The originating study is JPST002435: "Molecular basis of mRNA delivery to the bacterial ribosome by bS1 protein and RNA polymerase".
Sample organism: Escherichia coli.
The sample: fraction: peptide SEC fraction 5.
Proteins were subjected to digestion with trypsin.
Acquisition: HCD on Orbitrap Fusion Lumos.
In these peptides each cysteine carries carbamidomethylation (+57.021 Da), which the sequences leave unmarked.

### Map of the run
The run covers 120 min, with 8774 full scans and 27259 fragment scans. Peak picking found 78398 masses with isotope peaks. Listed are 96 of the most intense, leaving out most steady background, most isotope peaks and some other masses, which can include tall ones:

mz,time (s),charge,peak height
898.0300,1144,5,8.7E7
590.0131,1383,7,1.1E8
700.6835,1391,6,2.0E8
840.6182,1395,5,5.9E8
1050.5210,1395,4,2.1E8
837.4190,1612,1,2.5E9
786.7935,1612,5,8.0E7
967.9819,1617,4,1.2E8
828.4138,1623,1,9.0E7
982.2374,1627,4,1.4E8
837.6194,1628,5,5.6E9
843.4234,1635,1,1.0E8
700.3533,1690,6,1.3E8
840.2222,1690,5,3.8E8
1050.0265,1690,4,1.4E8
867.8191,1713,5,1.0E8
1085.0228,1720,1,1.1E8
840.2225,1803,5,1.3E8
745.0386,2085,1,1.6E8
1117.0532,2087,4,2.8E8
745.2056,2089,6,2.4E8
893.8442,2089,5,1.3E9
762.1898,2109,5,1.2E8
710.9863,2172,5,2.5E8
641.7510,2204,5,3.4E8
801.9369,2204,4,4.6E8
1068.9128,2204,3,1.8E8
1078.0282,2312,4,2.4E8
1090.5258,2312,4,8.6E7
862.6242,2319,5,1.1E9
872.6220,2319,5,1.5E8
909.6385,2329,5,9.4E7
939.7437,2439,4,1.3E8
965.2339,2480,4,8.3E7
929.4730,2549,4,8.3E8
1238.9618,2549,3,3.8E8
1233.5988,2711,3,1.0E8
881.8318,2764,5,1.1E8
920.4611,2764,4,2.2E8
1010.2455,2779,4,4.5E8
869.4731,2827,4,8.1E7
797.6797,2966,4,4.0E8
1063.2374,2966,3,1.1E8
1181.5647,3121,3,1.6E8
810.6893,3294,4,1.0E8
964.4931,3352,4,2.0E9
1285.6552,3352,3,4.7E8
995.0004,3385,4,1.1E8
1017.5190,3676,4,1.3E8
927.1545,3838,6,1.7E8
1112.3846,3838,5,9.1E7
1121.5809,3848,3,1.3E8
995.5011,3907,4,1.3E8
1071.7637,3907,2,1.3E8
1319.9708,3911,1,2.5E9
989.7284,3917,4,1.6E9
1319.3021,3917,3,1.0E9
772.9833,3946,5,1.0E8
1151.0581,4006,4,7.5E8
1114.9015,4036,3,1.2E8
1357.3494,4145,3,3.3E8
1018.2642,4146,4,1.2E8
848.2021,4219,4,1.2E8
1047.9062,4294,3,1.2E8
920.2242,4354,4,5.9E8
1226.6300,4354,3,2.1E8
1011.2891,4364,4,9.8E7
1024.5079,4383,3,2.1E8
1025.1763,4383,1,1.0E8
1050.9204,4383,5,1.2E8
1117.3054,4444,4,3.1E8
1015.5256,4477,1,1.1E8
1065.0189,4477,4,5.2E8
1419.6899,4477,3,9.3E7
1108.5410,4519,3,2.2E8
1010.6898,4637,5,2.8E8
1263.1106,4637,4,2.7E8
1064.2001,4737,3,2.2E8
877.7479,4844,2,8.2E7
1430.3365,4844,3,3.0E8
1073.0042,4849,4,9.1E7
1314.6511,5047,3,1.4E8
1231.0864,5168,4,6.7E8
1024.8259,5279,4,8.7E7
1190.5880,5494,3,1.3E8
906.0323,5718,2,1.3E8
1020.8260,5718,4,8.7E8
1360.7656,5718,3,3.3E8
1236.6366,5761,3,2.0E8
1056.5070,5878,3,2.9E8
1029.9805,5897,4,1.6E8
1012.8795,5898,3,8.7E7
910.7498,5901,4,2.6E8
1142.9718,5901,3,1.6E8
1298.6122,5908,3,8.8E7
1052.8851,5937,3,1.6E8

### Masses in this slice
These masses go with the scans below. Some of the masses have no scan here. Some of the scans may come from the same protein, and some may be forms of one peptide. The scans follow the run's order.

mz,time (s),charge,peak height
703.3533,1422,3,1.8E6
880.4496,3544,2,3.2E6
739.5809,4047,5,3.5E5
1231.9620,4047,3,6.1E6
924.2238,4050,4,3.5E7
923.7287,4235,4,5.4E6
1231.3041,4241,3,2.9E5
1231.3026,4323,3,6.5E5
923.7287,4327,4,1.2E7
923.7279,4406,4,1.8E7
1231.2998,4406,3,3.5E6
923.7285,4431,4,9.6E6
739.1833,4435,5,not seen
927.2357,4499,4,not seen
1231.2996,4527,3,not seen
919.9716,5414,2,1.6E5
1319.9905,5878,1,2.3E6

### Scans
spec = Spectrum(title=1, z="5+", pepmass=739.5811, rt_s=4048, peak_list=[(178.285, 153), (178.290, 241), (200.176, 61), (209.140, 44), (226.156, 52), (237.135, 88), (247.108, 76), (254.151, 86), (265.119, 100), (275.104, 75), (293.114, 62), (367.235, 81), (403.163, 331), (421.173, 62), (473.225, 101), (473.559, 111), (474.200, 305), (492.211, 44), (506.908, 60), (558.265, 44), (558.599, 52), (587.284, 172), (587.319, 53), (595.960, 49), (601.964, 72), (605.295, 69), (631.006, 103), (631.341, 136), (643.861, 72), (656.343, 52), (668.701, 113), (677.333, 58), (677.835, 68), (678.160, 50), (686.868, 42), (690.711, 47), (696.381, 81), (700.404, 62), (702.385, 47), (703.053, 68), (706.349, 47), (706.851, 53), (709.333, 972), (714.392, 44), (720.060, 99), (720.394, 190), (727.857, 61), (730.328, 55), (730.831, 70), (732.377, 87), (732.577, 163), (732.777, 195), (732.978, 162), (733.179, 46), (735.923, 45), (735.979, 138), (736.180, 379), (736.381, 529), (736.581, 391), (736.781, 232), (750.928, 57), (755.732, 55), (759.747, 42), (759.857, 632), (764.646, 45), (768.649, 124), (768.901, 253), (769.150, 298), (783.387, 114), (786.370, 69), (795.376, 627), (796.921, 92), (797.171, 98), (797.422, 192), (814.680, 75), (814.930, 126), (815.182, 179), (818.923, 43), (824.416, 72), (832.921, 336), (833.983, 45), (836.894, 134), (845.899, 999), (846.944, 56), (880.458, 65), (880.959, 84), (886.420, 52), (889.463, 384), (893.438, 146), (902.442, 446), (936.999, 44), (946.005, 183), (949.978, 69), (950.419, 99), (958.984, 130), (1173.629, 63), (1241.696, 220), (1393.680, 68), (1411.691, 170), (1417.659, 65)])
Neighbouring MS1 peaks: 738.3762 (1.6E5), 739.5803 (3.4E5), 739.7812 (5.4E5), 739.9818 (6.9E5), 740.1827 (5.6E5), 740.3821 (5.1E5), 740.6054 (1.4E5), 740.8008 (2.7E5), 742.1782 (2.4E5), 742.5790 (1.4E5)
Sequence: EYQAIEQLAEHVPGVLLLTATPEQLGM[Oxidation]ESHFAR (confidence 0.90)
Peak assignments: y(8) 950.419; y(12) 1417.659; y(12)++ 709.333; y(12)+++ 473.225; y(13)++ 759.857; y(13)+++ 506.908; y(14)++ 795.376; y(15)++ 845.899; y(16)++ 902.442; y(16)+++ 601.964; y(17)++ 958.984; b(2) 293.114; b(3) 421.173; b(4) 492.211; b(5) 605.295; b(12) 1411.691; b(12)++ 706.349; b(14)++ 783.387; b(15)++ 832.921; b(16)++ 889.463; b(17)++ 946.005; y(8)-CH4SO 886.420; y(12)-CH4SO++ 677.333; y(13)-CH4SO++ 727.857; y(14)-H2O++ 786.370; y(15)-H2O++ 836.894; y(16)-H2O++ 893.438; y(17)-H2O++ 949.978; b(2)-H2O 275.104; b(3)-H2O 403.163; b(4)-H2O 474.200; b(5)-H2O 587.284; b(12)-H2O 1393.680; b(16)-H2O++ 880.458; b(17)-H2O++ 936.999; a(2) 265.119; parent-H2O^5 735.979; parent-NH3^5 736.180; internal HV-CO 209.140; internal HV 237.135; internal VPG 254.151; internal PGVL 367.235; y(12)+++ iso1 473.559; y(12)-CH4SO++ iso1 677.835; b(12)++ iso1 706.851; parent-NH3^5 iso1 736.381; parent-NH3^5 iso2 736.581; parent-NH3^5 iso3 736.781; b(16)-H2O++ iso1 880.959

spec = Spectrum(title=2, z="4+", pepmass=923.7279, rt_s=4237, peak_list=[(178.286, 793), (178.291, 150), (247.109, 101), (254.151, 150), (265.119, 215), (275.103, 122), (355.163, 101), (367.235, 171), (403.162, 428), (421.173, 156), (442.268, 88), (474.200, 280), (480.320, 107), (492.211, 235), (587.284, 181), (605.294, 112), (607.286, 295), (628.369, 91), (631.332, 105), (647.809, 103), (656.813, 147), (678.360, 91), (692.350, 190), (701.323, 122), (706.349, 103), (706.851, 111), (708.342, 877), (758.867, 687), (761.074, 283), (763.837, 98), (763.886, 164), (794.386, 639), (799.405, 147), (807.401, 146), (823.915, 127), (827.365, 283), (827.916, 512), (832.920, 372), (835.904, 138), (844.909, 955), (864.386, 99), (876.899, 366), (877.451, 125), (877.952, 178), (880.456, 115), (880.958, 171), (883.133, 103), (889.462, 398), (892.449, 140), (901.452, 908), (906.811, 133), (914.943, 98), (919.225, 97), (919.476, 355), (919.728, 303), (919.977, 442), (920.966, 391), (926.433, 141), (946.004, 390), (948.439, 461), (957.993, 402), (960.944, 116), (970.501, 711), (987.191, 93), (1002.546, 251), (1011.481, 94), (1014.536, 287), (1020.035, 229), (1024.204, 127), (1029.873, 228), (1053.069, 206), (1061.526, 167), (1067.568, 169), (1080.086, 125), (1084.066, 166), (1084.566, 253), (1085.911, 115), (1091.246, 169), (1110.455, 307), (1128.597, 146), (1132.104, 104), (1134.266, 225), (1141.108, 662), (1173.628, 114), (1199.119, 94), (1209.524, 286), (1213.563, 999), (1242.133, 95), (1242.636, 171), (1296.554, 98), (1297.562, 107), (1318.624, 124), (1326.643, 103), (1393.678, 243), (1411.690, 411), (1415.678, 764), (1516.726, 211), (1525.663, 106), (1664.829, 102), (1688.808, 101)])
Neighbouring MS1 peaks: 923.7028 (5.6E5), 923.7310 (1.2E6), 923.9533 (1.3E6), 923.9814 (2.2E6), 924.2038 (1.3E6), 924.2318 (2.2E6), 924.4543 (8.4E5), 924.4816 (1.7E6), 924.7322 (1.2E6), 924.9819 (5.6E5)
Sequence: EYQAIEQLAEHVPGVLLLTATPEQLGME[Methyl]SHFAR (confidence 0.45) or EYQAIEQLAEHVPGVLLLTATPEQLGMESHFAR[Methyl] (confidence 0.40)
Too few site-determining ions to place the modification firmly.
Peak assignments under the best match: y(8) 948.439; y(9) 1061.526; y(11) 1318.624; y(12) 1415.678; y(12)++ 708.342; y(13) 1516.726; y(13)++ 758.867; y(14)++ 794.386; y(15) 1688.808; y(15)++ 844.909; y(16)++ 901.452; y(17)++ 957.993; y(18)++ 1014.536; y(21)++ 1141.108; y(21)+++ 761.074; y(28)+++ 1029.873; y(29)+++ 1067.568; y(30)+++ 1091.246; b(3) 421.173; b(4) 492.211; b(5) 605.294; b(11)++ 656.813; b(12) 1411.690; b(12)++ 706.349; b(15) 1664.829; b(15)++ 832.920; b(16)++ 889.462; b(17)++ 946.004; b(18)++ 1002.546; b(19)++ 1053.069; y(15)-H2O++ 835.904; y(16)-H2O++ 892.449; y(20)-NH3++ 1084.066; y(21)-H2O++ 1132.104; b(2)-H2O 275.103; b(3)-H2O 403.162; b(4)-H2O 474.200; b(5)-H2O 587.284; b(11)-H2O++ 647.809; b(12)-H2O 1393.678; b(15)-H2O++ 823.915; b(16)-H2O++ 880.456; b(20)-NH3++ 1080.086; a(2) 265.119; parent-H2O++++ 919.225; parent-NH3++++ 919.476; internal VPG 254.151; internal PEQ 355.163; internal PGVL 367.235; internal PGVLL 480.320; b(12)++ iso1 706.851; b(16)-H2O++ iso1 880.958; parent-NH3++++ iso1 919.728; parent-NH3++++ iso2 919.977; y(20)-NH3++ iso1 1084.566

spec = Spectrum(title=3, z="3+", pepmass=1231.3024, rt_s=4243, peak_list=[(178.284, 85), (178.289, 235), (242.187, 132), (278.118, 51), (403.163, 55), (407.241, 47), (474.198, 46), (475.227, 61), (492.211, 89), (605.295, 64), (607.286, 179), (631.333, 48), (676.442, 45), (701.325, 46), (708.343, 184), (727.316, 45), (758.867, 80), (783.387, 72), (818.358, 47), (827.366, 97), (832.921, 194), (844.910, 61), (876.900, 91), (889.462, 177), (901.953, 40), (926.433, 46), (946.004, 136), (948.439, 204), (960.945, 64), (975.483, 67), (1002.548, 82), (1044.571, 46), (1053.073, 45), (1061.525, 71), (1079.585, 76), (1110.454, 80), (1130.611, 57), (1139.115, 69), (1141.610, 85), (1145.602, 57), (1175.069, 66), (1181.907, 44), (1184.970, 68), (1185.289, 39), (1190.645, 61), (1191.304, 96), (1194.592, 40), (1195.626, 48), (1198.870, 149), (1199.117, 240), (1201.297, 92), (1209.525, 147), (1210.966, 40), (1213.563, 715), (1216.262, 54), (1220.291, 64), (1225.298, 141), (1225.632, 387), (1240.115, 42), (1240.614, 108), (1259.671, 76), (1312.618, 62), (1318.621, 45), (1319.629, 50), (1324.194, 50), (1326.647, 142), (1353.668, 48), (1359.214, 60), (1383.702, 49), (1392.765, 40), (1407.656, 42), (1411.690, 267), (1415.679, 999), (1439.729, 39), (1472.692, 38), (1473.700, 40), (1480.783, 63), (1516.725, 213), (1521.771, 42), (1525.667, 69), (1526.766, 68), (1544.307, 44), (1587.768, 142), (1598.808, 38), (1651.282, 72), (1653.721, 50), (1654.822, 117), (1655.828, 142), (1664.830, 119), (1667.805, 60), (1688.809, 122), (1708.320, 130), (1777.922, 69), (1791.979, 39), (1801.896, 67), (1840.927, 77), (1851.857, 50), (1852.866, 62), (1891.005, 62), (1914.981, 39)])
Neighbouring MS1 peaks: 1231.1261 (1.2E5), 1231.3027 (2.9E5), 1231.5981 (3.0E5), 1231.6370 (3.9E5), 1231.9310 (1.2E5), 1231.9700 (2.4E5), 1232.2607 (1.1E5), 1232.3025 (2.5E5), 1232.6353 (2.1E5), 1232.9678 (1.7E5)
Against scan 1, the neutral mass is about 1.98 Da lighter. Shared peaks include scan 1's b(4), b(5), b(12), b(14)++, b(15)++, b(16)++ and b(17)++. Moved by the same mass, divided by the ion's charge: scan 1's y(8) to 948.439, y(12) to 1415.679, y(12)++ to 708.343, y(13)++ to 758.867, y(15)++ to 844.910.
Sequence: EYQAIEQLAEHVPGVLLLTATPEQLGMESHFAR[Methyl] (confidence 0.85)
Peak assignments: y(3) 407.241; y(5) 631.333; y(8) 948.439; y(9) 1061.525; y(11) 1318.621; y(12) 1415.679; y(12)++ 708.343; y(13) 1516.725; y(13)++ 758.867; y(14) 1587.768; y(15) 1688.809; y(15)++ 844.910; y(16) 1801.896; y(17) 1914.981; y(22)++ 1190.645; y(25)++ 1359.214; y(28)++ 1544.307; b(4) 492.211; b(5) 605.295; b(8) 975.483; b(11) 1312.618; b(12) 1411.690; b(14)++ 783.387; b(15) 1664.830; b(15)++ 832.921; b(16) 1777.922; b(16)++ 889.462; b(17) 1891.005; b(17)++ 946.004; b(18)++ 1002.548; b(19)++ 1053.073; b(21)++ 1139.115; b(3)-H2O 403.163; b(4)-H2O 474.198; b(20)-H2O++ 1079.585; a(12) 1383.702; parent-H2O+++ 1225.298; parent-NH3+++ 1225.632; y(11) iso1 1319.629

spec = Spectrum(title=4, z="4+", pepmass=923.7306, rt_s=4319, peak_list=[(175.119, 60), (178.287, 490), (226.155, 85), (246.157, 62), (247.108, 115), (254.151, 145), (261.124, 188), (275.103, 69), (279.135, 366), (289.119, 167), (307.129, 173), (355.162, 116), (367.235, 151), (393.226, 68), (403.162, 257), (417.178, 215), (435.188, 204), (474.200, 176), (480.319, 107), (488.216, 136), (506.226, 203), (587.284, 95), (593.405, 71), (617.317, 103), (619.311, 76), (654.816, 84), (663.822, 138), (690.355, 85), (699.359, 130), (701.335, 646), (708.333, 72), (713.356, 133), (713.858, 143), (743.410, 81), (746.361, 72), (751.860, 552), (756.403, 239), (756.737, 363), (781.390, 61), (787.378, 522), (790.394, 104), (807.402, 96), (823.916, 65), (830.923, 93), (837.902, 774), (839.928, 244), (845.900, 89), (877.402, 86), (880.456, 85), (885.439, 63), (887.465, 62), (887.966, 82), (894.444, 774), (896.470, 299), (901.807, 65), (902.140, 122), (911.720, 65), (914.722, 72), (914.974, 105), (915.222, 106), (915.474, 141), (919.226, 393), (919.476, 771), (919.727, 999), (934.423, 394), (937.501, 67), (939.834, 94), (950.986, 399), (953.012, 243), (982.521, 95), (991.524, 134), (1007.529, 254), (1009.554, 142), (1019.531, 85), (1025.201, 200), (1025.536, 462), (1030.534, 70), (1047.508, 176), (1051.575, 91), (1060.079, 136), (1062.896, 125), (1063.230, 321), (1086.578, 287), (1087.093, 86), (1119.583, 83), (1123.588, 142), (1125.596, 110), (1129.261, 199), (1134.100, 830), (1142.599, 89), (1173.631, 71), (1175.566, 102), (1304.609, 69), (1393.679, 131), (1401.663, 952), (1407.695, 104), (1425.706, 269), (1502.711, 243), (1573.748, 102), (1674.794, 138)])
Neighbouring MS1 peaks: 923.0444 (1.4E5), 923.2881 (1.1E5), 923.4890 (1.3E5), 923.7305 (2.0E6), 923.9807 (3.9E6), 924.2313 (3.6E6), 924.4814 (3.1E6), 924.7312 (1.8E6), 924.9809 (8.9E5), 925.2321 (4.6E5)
Sequence: E[Methyl]YQAIEQLAEHVPGVLLLTATPEQLGMESHFAR (confidence 0.85)
Peak assignments: y(1) 175.119; y(2) 246.157; y(3) 393.226; y(5) 617.317; y(6) 746.361; y(7) 877.402; y(8) 934.423; y(9) 1047.508; y(10) 1175.566; y(11) 1304.609; y(12) 1401.663; y(12)++ 701.335; y(13) 1502.711; y(13)++ 751.860; y(14) 1573.748; y(14)++ 787.378; y(15) 1674.794; y(15)++ 837.902; y(16)++ 894.444; y(17)++ 950.986; y(18)++ 1007.529; y(21)++ 1134.100; y(21)+++ 756.403; y(25)+++ 901.807; y(28)+++ 1025.201; y(29)+++ 1062.896; y(30)+++ 1086.578; y(31)+++ 1129.261; b(2) 307.129; b(3) 435.188; b(4) 506.226; b(5) 619.311; b(11)++ 663.822; b(12) 1425.706; b(12)++ 713.356; b(14)++ 790.394; b(15)++ 839.928; b(16)++ 896.470; b(17)++ 953.012; b(18)++ 1009.554; b(19)++ 1060.079; y(16)-H2O++ 885.439; y(21)-NH3++ 1125.596; b(2)-H2O 289.119; b(3)-H2O 417.178; b(4)-H2O 488.216; b(11)-H2O++ 654.816; b(12)-H2O 1407.695; b(14)-H2O++ 781.390; b(15)-H2O++ 830.923; b(16)-H2O++ 887.465; b(16)-NH3++ 887.966; b(19)-NH3++ 1051.575; b(20)-NH3++ 1087.093; a(2) 279.135; parent-H2O++++ 919.226; parent-NH3++++ 919.476; internal VPG 254.151; internal PEQ 355.162; internal PGVL 367.235; internal PGVLL 480.319; internal PGVLLL 593.405; b(12)++ iso1 713.858; y(21)+++ iso1 756.737; y(25)+++ iso1 902.140; parent-NH3++++ iso1 919.727; y(28)+++ iso1 1025.536; y(29)+++ iso1 1063.230

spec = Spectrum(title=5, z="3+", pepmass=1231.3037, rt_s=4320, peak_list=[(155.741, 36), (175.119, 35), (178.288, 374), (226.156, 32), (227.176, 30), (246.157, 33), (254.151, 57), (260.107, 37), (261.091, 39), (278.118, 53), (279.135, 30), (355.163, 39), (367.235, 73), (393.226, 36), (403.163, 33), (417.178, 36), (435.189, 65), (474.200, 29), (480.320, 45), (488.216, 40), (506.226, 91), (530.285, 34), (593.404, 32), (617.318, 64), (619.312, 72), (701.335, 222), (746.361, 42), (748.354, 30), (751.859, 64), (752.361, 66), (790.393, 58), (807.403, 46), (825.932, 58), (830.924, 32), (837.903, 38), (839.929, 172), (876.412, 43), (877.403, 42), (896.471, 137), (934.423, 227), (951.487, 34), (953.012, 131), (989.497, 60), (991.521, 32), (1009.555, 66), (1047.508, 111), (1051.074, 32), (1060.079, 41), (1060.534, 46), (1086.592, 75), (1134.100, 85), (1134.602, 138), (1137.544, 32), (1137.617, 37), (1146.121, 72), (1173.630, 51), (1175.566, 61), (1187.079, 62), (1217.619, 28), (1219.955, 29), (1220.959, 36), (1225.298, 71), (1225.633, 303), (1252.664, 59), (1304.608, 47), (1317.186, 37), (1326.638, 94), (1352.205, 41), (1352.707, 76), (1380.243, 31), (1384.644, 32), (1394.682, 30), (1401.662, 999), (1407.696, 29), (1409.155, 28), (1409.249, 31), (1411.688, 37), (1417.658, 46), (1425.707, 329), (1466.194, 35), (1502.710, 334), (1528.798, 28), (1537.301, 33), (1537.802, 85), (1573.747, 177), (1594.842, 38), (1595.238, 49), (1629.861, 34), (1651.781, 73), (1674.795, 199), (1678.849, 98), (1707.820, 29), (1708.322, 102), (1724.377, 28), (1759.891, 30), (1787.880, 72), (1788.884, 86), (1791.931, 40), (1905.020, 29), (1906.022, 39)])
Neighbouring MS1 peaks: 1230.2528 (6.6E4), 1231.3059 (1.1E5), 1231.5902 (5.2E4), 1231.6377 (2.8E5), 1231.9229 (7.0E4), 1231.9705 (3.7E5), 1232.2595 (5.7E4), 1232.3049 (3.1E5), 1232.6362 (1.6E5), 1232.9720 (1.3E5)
Same neutral mass as scan 4, in a different charge state and at about the same time. Shared peaks include that scan's y(12), y(12)++, y(13), y(13)++, y(14), y(15), y(15)++ and y(21)++.
Sequence: E[Methyl]YQAIEQLAEHVPGVLLLTATPEQLGMESHFAR (confidence 0.85)
Peak assignments: y(1) 175.119; y(2) 246.157; y(3) 393.226; y(4) 530.285; y(5) 617.318; y(6) 746.361; y(7) 877.403; y(8) 934.423; y(9) 1047.508; y(10) 1175.566; y(11) 1304.608; y(12) 1401.662; y(12)++ 701.335; y(13) 1502.710; y(13)++ 751.859; y(14) 1573.747; y(15) 1674.795; y(15)++ 837.903; y(16) 1787.880; y(21)++ 1134.100; y(25)++ 1352.205; y(28)++ 1537.301; b(3) 435.189; b(4) 506.226; b(5) 619.312; b(6) 748.354; b(7) 876.412; b(8) 989.497; b(9) 1060.534; b(11) 1326.638; b(12) 1425.707; b(14)++ 790.393; b(15) 1678.849; b(15)++ 839.929; b(16) 1791.931; b(16)++ 896.471; b(17) 1905.020; b(17)++ 953.012; b(18)++ 1009.555; b(19)++ 1060.079; b(21)++ 1146.121; y(12)-NH3 1384.644; y(28)-NH3++ 1528.798; b(3)-H2O 417.178; b(4)-H2O 488.216; b(12)-H2O 1407.696; b(15)-H2O++ 830.924; b(19)-H2O++ 1051.074; b(20)-H2O++ 1086.592; b(21)-NH3++ 1137.617; a(2) 279.135; parent-H2O+++ 1225.298; parent-NH3+++ 1225.633; internal LL 227.176; internal VPG 254.151; internal ME 261.091; internal PEQ 355.163; internal PGVL 367.235; internal PGVLL 480.320; internal PGVLLL 593.404; y(13)++ iso1 752.361; y(21)++ iso1 1134.602; y(25)++ iso1 1352.707; y(28)++ iso1 1537.802; y(16) iso1 1788.884; b(17) iso1 1906.022

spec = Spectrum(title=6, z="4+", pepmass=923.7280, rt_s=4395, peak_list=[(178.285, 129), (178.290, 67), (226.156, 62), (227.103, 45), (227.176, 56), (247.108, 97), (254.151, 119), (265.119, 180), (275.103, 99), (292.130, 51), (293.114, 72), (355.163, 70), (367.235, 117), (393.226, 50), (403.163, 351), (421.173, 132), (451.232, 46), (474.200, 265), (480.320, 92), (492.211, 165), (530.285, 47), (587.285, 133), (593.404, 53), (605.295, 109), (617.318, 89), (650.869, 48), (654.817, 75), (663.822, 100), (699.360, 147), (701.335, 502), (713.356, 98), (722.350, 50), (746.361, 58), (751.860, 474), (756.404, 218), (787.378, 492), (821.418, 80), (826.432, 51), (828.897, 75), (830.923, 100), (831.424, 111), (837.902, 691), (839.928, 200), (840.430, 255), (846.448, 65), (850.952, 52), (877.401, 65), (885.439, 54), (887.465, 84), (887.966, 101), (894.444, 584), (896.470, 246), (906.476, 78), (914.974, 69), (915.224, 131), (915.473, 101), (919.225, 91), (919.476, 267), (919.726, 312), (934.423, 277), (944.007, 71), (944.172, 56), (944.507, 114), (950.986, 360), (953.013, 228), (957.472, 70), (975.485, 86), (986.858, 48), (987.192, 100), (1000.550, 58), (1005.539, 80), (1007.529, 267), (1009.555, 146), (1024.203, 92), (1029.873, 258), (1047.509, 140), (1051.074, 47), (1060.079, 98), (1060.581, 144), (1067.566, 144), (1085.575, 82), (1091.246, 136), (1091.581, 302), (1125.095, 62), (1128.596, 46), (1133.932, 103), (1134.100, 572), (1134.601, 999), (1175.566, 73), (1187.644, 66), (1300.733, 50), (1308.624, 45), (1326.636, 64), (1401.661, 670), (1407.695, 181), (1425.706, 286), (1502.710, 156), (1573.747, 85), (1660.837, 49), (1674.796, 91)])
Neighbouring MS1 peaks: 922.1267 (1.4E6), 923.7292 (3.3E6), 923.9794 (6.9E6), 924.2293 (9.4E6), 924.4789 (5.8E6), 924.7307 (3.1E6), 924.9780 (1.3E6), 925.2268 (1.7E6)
Same neutral mass as scan 3, at another charge, but 3 min later. A modification may sit on another residue here, which would move the fragments between the two sites. The peaks in common include that scan's b(4), b(5) and b(8).
Sequence: EYQAIEQLAE[Methyl]HVPGVLLLTATPEQLGMESHFAR (confidence 0.85)
Peak assignments: y(3) 393.226; y(4) 530.285; y(5) 617.318; y(6) 746.361; y(7) 877.401; y(8) 934.423; y(9) 1047.509; y(10) 1175.566; y(12) 1401.661; y(12)++ 701.335; y(13) 1502.710; y(13)++ 751.860; y(14) 1573.747; y(14)++ 787.378; y(15) 1674.796; y(15)++ 837.902; y(16)++ 894.444; y(17)++ 950.986; y(18)++ 1007.529; y(20)++ 1085.575; y(21)++ 1134.100; y(21)+++ 756.404; y(25)+++ 906.476; y(26)+++ 944.172; y(27)+++ 986.858; y(28)+++ 1029.873; y(29)+++ 1067.566; y(30)+++ 1091.246; y(31)+++ 1133.932; b(2) 293.114; b(3) 421.173; b(4) 492.211; b(5) 605.295; b(8) 975.485; b(11) 1326.636; b(11)++ 663.822; b(12) 1425.706; b(12)++ 713.356; b(15)++ 839.928; b(16)++ 896.470; b(17)++ 953.013; b(18)++ 1009.555; b(19)++ 1060.079; y(15)-H2O++ 828.897; y(16)-H2O++ 885.439; y(21)-H2O++ 1125.095; b(2)-H2O 275.103; b(3)-H2O 403.163; b(4)-H2O 474.200; b(5)-H2O 587.285; b(8)-H2O 957.472; b(11)-H2O 1308.624; b(11)-H2O++ 654.817; b(12)-H2O 1407.695; b(15)-H2O 1660.837; b(15)-H2O++ 830.923; b(16)-H2O++ 887.465; b(17)-H2O++ 944.007; b(17)-NH3++ 944.507; b(18)-H2O++ 1000.550; b(19)-H2O++ 1051.074; a(2) 265.119; parent-H2O++++ 919.225; parent-NH3++++ 919.476; internal PE 227.103; internal LL 227.176; internal VPG 254.151; internal YQ 292.130; internal PEQ 355.163; internal PGVL 367.235; internal AE[Methyl]HV 451.232; internal PGVLL 480.320; internal PGVLLL 593.404; b(15)-H2O++ iso1 831.424; b(15)++ iso1 840.430; b(16)-H2O++ iso1 887.966; parent-NH3++++ iso1 919.726; y(27)+++ iso1 987.192; b(19)++ iso1 1060.581; y(30)+++ iso1 1091.581; y(21)++ iso1 1134.601

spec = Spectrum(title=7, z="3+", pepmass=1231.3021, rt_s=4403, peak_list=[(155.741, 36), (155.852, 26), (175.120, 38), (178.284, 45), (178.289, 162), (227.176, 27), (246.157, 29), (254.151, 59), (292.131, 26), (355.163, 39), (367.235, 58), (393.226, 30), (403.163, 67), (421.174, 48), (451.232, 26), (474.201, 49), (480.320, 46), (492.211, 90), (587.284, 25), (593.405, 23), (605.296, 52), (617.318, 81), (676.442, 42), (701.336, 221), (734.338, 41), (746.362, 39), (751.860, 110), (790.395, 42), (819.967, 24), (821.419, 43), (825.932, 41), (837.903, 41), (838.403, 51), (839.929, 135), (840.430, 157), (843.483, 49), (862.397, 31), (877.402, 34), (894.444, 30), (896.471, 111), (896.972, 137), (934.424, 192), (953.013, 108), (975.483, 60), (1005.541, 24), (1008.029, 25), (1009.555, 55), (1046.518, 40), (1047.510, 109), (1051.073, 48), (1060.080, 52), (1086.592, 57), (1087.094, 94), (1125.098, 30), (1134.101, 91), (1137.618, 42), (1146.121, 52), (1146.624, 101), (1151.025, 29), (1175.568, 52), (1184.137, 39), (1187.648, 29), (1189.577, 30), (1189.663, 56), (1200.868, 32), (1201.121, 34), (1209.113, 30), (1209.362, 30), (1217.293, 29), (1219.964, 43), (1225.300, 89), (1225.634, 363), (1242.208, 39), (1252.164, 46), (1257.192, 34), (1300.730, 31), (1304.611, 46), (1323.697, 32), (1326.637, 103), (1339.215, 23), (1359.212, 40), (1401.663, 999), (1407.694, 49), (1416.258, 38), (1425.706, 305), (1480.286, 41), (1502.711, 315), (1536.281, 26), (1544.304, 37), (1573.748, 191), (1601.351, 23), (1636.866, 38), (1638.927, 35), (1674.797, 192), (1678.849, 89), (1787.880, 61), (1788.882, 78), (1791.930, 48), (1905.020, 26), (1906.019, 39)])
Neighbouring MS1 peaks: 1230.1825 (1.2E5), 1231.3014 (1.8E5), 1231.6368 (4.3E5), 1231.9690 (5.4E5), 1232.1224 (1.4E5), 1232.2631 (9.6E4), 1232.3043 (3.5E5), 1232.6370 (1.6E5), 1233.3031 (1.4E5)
Same precursor as scan 3, but 3 min later. A modification may sit on another residue here, which would move the fragments between the two sites. The peaks in common include that scan's b(4), b(5), b(8), y(25)++ and y(28)++.
Sequence: EYQAIEQLAE[Methyl]HVPGVLLLTATPEQLGMESHFAR (confidence 0.90)
Peak assignments: y(1) 175.120; y(2) 246.157; y(3) 393.226; y(5) 617.318; y(6) 746.362; y(7) 877.402; y(8) 934.424; y(9) 1047.510; y(10) 1175.568; y(11) 1304.611; y(12) 1401.663; y(12)++ 701.336; y(13) 1502.711; y(13)++ 751.860; y(14) 1573.748; y(15) 1674.797; y(15)++ 837.903; y(16) 1787.880; y(16)++ 894.444; y(21)++ 1134.101; y(23)++ 1252.164; y(24)++ 1323.697; y(25)++ 1359.212; y(28)++ 1544.304; b(3) 421.174; b(4) 492.211; b(5) 605.296; b(6) 734.338; b(7) 862.397; b(8) 975.483; b(9) 1046.518; b(10) 1189.577; b(11) 1326.637; b(12) 1425.706; b(14)++ 790.395; b(15) 1678.849; b(15)++ 839.929; b(16) 1791.930; b(16)++ 896.471; b(17) 1905.020; b(17)++ 953.013; b(18)++ 1009.555; b(19)++ 1060.080; b(21)++ 1146.121; y(21)-H2O++ 1125.098; b(3)-H2O 403.163; b(4)-H2O 474.201; b(5)-H2O 587.284; b(12)-H2O 1407.694; b(19)-H2O++ 1051.073; b(20)-H2O++ 1086.592; b(20)-NH3++ 1087.094; b(21)-NH3++ 1137.618; parent-H2O+++ 1225.300; parent-NH3+++ 1225.634; internal LL 227.176; internal VPG 254.151; internal YQ 292.131; internal PEQ 355.163; internal PGVL 367.235; internal AE[Methyl]HV 451.232; internal PGVLL 480.320; internal PGVLLL 593.405; y(15)++ iso1 838.403; b(15)++ iso1 840.430; b(16)++ iso1 896.972; b(21)++ iso1 1146.624; y(16) iso1 1788.882; b(17) iso1 1906.019

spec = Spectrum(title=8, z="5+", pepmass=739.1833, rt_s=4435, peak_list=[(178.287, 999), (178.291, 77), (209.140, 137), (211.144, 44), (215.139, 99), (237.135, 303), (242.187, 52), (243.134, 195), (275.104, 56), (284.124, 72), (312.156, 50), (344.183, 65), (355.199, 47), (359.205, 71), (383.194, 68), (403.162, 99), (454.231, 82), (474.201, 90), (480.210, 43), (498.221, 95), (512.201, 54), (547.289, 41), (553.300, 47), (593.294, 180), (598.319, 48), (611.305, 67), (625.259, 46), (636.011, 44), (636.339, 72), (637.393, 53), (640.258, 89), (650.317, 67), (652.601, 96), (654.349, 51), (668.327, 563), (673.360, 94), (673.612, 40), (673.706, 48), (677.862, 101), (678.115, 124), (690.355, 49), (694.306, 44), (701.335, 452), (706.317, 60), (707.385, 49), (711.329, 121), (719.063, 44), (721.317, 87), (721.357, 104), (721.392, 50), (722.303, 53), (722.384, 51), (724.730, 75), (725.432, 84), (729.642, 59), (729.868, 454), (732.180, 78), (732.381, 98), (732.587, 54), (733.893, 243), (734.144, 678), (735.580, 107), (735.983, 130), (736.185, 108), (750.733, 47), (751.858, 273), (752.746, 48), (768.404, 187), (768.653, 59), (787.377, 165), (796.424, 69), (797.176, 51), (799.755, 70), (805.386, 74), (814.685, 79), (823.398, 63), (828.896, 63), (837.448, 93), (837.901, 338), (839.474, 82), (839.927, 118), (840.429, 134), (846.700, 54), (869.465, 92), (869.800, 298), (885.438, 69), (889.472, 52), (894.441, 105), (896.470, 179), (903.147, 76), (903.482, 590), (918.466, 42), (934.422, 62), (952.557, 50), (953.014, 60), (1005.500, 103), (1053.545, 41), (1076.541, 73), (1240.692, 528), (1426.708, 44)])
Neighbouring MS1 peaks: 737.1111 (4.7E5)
Sequence: EYQAIE[Methyl]QLAEHVPGVLLLTATPEQLGMESHFAR (confidence 0.20) or EYQAIEQLAE[Methyl]HVPGVLLLTATPEQLGMESHFAR (confidence 0.20)
Too few site-determining ions to place the modification firmly.
Peak assignments under the best match: y(8) 934.422; y(12)++ 701.335; y(13)++ 751.858; y(14)++ 787.377; y(15)++ 837.901; y(16)++ 894.441; b(15)++ 839.927; b(16)++ 896.470; b(17)++ 953.014; y(15)-H2O++ 828.896; y(16)-H2O++ 885.438; b(2)-H2O 275.104; b(3)-H2O 403.162; b(4)-H2O 474.201; parent-H2O^5 735.580; b(15)++ iso1 840.429

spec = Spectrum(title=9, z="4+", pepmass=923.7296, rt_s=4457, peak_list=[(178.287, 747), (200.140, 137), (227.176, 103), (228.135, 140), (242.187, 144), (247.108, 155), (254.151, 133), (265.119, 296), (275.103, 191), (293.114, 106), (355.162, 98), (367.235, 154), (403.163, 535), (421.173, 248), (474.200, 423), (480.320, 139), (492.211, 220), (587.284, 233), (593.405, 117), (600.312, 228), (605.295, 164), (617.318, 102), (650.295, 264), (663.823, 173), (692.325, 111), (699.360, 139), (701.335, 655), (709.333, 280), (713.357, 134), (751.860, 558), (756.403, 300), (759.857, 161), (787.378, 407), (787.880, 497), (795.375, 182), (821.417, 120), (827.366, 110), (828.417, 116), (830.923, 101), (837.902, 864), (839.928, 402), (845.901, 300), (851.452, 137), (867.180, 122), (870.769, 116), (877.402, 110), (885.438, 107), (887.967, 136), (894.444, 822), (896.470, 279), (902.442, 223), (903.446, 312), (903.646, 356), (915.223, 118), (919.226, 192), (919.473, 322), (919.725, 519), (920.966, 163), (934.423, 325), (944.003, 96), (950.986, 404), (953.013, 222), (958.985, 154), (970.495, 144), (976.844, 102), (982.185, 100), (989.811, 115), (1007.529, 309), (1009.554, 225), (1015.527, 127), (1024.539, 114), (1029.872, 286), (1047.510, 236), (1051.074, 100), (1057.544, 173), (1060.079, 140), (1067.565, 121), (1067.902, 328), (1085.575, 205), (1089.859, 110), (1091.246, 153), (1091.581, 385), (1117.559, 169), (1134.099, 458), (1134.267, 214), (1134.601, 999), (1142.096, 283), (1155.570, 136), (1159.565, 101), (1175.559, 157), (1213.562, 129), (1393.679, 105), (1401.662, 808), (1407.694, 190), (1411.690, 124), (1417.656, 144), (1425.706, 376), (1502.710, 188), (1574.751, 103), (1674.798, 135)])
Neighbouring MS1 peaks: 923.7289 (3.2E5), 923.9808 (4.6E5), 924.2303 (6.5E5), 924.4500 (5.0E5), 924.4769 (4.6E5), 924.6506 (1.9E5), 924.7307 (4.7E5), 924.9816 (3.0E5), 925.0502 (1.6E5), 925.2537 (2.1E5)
Sequence: EYQAIE[Methyl]QLAEHVPGVLLLTATPEQLGMESHFAR (confidence 0.45) or EYQAIEQLAE[Methyl]HVPGVLLLTATPEQLGMESHFAR (confidence 0.40)
Too few site-determining ions to place the modification firmly.
Peak assignments under the best match: y(5) 617.318; y(7) 877.402; y(8) 934.423; y(9) 1047.510; y(10) 1175.559; y(12) 1401.662; y(12)++ 701.335; y(13) 1502.710; y(13)++ 751.860; y(14)++ 787.378; y(15) 1674.798; y(15)++ 837.902; y(16)++ 894.444; y(17)++ 950.986; y(18)++ 1007.529; y(20)++ 1085.575; y(21)++ 1134.099; y(21)+++ 756.403; y(27)+++ 982.185; y(28)+++ 1029.872; y(29)+++ 1067.565; y(30)+++ 1091.246; b(2) 293.114; b(3) 421.173; b(4) 492.211; b(5) 605.295; b(11)++ 663.823; b(12) 1425.706; b(12)++ 713.357; b(15)++ 839.928; b(16)++ 896.470; b(17)++ 953.013; b(18)++ 1009.554; b(19)++ 1060.079; y(12)-H2O++ 692.325; y(16)-H2O++ 885.438; b(2)-H2O 275.103; b(3)-H2O 403.163; b(4)-H2O 474.200; b(5)-H2O 587.284; b(12)-H2O 1407.694; b(15)-H2O++ 830.923; b(17)-H2O++ 944.003; b(19)-H2O++ 1051.074; a(2) 265.119; parent-H2O++++ 919.226; parent-NH3++++ 919.473; internal LL 227.176; internal VPG 254.151; internal PEQ 355.162; internal PGVL 367.235; internal PGVLL 480.320; internal PGVLLL 593.405; y(14)++ iso1 787.880; parent-NH3++++ iso1 919.725; y(29)+++ iso1 1067.902; y(30)+++ iso1 1091.581; y(21)++ iso1 1134.601

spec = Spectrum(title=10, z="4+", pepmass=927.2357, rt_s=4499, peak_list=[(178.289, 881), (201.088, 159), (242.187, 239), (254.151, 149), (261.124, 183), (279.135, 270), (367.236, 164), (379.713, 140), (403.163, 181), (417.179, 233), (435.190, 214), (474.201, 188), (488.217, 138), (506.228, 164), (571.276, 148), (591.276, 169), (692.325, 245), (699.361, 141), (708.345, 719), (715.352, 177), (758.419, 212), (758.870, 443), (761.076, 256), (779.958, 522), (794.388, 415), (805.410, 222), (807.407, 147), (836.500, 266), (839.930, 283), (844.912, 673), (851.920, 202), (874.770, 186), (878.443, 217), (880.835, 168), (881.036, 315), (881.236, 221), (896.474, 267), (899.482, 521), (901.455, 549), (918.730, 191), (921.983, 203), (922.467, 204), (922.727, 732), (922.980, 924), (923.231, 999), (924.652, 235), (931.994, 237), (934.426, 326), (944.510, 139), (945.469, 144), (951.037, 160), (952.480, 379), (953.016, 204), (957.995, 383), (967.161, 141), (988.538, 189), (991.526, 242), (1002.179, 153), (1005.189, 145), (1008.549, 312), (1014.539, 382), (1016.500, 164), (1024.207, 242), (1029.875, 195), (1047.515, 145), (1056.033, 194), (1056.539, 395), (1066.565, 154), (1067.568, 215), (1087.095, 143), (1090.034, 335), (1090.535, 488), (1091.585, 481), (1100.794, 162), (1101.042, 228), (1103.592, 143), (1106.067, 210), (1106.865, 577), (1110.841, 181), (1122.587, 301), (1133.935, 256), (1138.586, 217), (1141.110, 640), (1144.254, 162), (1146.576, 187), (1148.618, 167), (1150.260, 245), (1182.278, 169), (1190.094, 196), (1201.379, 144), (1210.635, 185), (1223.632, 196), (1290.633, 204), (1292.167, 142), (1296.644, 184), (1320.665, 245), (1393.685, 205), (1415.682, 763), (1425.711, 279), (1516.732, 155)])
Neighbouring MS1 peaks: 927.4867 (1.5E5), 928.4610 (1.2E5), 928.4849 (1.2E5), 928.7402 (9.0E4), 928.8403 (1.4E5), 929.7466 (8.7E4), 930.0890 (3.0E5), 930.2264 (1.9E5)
Sequence: E[Methyl]YQAIEQLAEHVPGVLLLTATPE[Methyl]QLGMESHFAR (confidence 0.35)
Peak assignments: y(8) 934.426; y(9) 1047.515; y(12) 1415.682; y(12)++ 708.345; y(13) 1516.732; y(13)++ 758.870; y(14)++ 794.388; y(15)++ 844.912; y(16)++ 901.455; y(17)++ 957.995; y(18)++ 1014.539; y(21)++ 1141.110; y(21)+++ 761.076; y(28)+++ 1029.875; y(29)+++ 1067.568; y(31)+++ 1133.935; b(3) 435.190; b(4) 506.228; b(12) 1425.711; b(15)++ 839.930; b(16)++ 896.474; b(17)++ 953.016; b(3)-H2O 417.179; b(4)-H2O 488.217; b(17)-NH3++ 944.510; b(20)-NH3++ 1087.095; a(2) 279.135; parent-H2O++++ 922.727; parent-NH3++++ 922.980; internal VPG 254.151; internal PGVL 367.236; parent-NH3++++ iso1 923.231

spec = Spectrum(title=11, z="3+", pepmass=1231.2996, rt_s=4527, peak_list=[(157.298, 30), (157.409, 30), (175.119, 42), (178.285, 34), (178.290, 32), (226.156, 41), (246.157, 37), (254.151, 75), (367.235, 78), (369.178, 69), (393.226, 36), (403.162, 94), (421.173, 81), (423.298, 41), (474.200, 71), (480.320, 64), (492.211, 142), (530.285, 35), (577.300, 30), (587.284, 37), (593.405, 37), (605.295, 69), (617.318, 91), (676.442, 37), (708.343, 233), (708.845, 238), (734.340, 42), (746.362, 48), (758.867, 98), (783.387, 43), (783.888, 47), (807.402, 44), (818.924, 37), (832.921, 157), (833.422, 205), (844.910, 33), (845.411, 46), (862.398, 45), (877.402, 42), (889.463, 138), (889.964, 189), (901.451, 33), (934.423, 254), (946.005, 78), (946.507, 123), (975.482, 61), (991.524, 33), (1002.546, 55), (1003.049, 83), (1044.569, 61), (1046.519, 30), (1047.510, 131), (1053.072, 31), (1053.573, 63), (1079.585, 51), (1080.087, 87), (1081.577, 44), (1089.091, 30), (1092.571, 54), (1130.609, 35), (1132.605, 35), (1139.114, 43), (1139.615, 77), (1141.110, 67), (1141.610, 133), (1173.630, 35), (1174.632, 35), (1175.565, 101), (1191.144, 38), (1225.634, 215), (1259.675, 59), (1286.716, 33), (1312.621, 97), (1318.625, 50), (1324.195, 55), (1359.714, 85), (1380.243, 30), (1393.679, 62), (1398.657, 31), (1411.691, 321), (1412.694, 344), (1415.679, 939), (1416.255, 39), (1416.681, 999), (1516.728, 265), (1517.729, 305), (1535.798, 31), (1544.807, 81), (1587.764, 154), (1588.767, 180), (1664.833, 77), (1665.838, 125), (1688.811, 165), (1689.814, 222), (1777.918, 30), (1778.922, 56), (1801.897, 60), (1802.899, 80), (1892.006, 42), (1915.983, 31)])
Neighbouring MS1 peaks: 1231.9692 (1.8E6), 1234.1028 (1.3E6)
Same neutral mass as scan 6, in a different charge state, but 2 min later. A modification may sit on another residue here, which would move the fragments between the two sites. The peaks in common include that scan's b(8), y(3), y(4), y(5), y(6), y(7), y(8) and y(9).
Sequence: EYQAIEQLAEHVPGVLLLTATPE[Methyl]QLGMESHFAR (confidence 0.90)
Peak assignments: y(1) 175.119; y(2) 246.157; y(3) 393.226; y(4) 530.285; y(5) 617.318; y(6) 746.362; y(7) 877.402; y(8) 934.423; y(9) 1047.510; y(11) 1318.625; y(12) 1415.679; y(12)++ 708.343; y(13) 1516.728; y(13)++ 758.867; y(14) 1587.764; y(15) 1688.811; y(15)++ 844.910; y(16) 1801.897; y(16)++ 901.451; y(21)++ 1141.110; b(3) 421.173; b(4) 492.211; b(5) 605.295; b(6) 734.340; b(7) 862.398; b(8) 975.482; b(9) 1046.519; b(10) 1175.565; b(11) 1312.621; b(12) 1411.691; b(14)++ 783.387; b(15) 1664.833; b(15)++ 832.921; b(16) 1777.918; b(16)++ 889.463; b(17)++ 946.005; b(18)++ 1002.546; b(19)++ 1053.072; b(21)++ 1139.114; y(12)-NH3 1398.657; y(21)-NH3++ 1132.605; y(28)-NH3++ 1535.798; b(3)-H2O 403.162; b(4)-H2O 474.200; b(5)-H2O 587.284; b(12)-H2O 1393.679; b(20)-H2O++ 1079.585; b(20)-NH3++ 1080.087; b(21)-NH3++ 1130.609; a(5) 577.300; parent-NH3+++ 1225.634; internal VPG 254.151; internal PGVL 367.235; internal PE[Methyl]Q 369.178; internal PGVLL 480.320; internal PGVLLL 593.405; y(12)++ iso1 708.845; b(14)++ iso1 783.888; b(15)++ iso1 833.422; y(15)++ iso1 845.411; b(16)++ iso1 889.964; b(17)++ iso1 946.507; b(18)++ iso1 1003.049; b(19)++ iso1 1053.573; b(21)++ iso1 1139.615; y(21)++ iso1 1141.610; b(12) iso1 1412.694; y(12) iso1 1416.681; y(13) iso1 1517.729; y(14) iso1 1588.767; b(15) iso1 1665.838; y(15) iso1 1689.814; b(16) iso1 1778.922; y(16) iso1 1802.899

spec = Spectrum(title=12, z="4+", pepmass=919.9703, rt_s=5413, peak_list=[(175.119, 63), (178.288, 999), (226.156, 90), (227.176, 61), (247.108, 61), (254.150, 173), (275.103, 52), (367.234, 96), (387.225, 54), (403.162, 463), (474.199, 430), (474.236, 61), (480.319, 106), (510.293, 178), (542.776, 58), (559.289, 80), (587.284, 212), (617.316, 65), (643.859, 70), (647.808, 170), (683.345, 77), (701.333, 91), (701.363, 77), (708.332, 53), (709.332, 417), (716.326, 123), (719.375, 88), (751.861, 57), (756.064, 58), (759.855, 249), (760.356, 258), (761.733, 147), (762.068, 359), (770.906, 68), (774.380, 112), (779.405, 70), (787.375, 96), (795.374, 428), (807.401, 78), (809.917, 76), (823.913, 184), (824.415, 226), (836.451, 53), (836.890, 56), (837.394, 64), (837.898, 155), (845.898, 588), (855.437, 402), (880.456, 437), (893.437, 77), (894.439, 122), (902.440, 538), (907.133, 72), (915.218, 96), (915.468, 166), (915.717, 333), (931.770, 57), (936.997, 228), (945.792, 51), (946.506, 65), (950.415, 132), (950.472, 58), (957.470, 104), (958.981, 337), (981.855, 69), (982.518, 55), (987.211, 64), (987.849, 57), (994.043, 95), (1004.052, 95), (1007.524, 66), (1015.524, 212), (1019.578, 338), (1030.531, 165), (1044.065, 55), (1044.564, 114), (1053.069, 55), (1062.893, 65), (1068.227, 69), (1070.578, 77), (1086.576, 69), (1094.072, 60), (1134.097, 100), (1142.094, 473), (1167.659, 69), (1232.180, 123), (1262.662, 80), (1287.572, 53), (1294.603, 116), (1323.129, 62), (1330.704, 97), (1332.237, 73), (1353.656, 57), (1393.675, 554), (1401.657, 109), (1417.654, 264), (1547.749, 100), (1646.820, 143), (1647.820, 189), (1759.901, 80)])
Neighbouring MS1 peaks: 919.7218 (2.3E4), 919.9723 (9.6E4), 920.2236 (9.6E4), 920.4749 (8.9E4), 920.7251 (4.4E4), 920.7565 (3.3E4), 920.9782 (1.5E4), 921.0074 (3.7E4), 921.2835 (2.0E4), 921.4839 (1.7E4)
Sequence: none found

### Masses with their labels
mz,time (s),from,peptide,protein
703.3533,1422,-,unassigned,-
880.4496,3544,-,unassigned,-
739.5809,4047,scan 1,EYQAIEQLAEHVPGVLLLTATPEQLGM[Oxidation]ESHFAR,rapA
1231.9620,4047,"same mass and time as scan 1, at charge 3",EYQAIEQLAEHVPGVLLLTATPEQLGM[Oxidation]ESHFAR,rapA
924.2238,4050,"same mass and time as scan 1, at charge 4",EYQAIEQLAEHVPGVLLLTATPEQLGM[Oxidation]ESHFAR,rapA
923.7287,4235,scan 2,EYQAIEQLAEHVPGVLLLTATPEQLGME[Methyl]SHFAR (site uncertain),rapA
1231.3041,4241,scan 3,EYQAIEQLAEHVPGVLLLTATPEQLGMESHFAR[Methyl],rapA
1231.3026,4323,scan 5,E[Methyl]YQAIEQLAEHVPGVLLLTATPEQLGMESHFAR,rapA
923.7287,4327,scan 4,E[Methyl]YQAIEQLAEHVPGVLLLTATPEQLGMESHFAR,rapA
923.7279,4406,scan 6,EYQAIEQLAE[Methyl]HVPGVLLLTATPEQLGMESHFAR,rapA
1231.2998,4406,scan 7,EYQAIEQLAE[Methyl]HVPGVLLLTATPEQLGMESHFAR,rapA
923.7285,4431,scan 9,EYQAIE[Methyl]QLAEHVPGVLLLTATPEQLGMESHFAR (site uncertain),rapA
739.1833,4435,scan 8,EYQAIE[Methyl]QLAEHVPGVLLLTATPEQLGMESHFAR (only a guess),"rapA, if the peptide is right"
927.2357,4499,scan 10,E[Methyl]YQAIEQLAEHVPGVLLLTATPE[Methyl]QLGMESHFAR (only a guess),"rapA, if the peptide is right"
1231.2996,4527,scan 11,EYQAIEQLAEHVPGVLLLTATPE[Methyl]QLGMESHFAR,rapA
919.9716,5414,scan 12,unassigned,-
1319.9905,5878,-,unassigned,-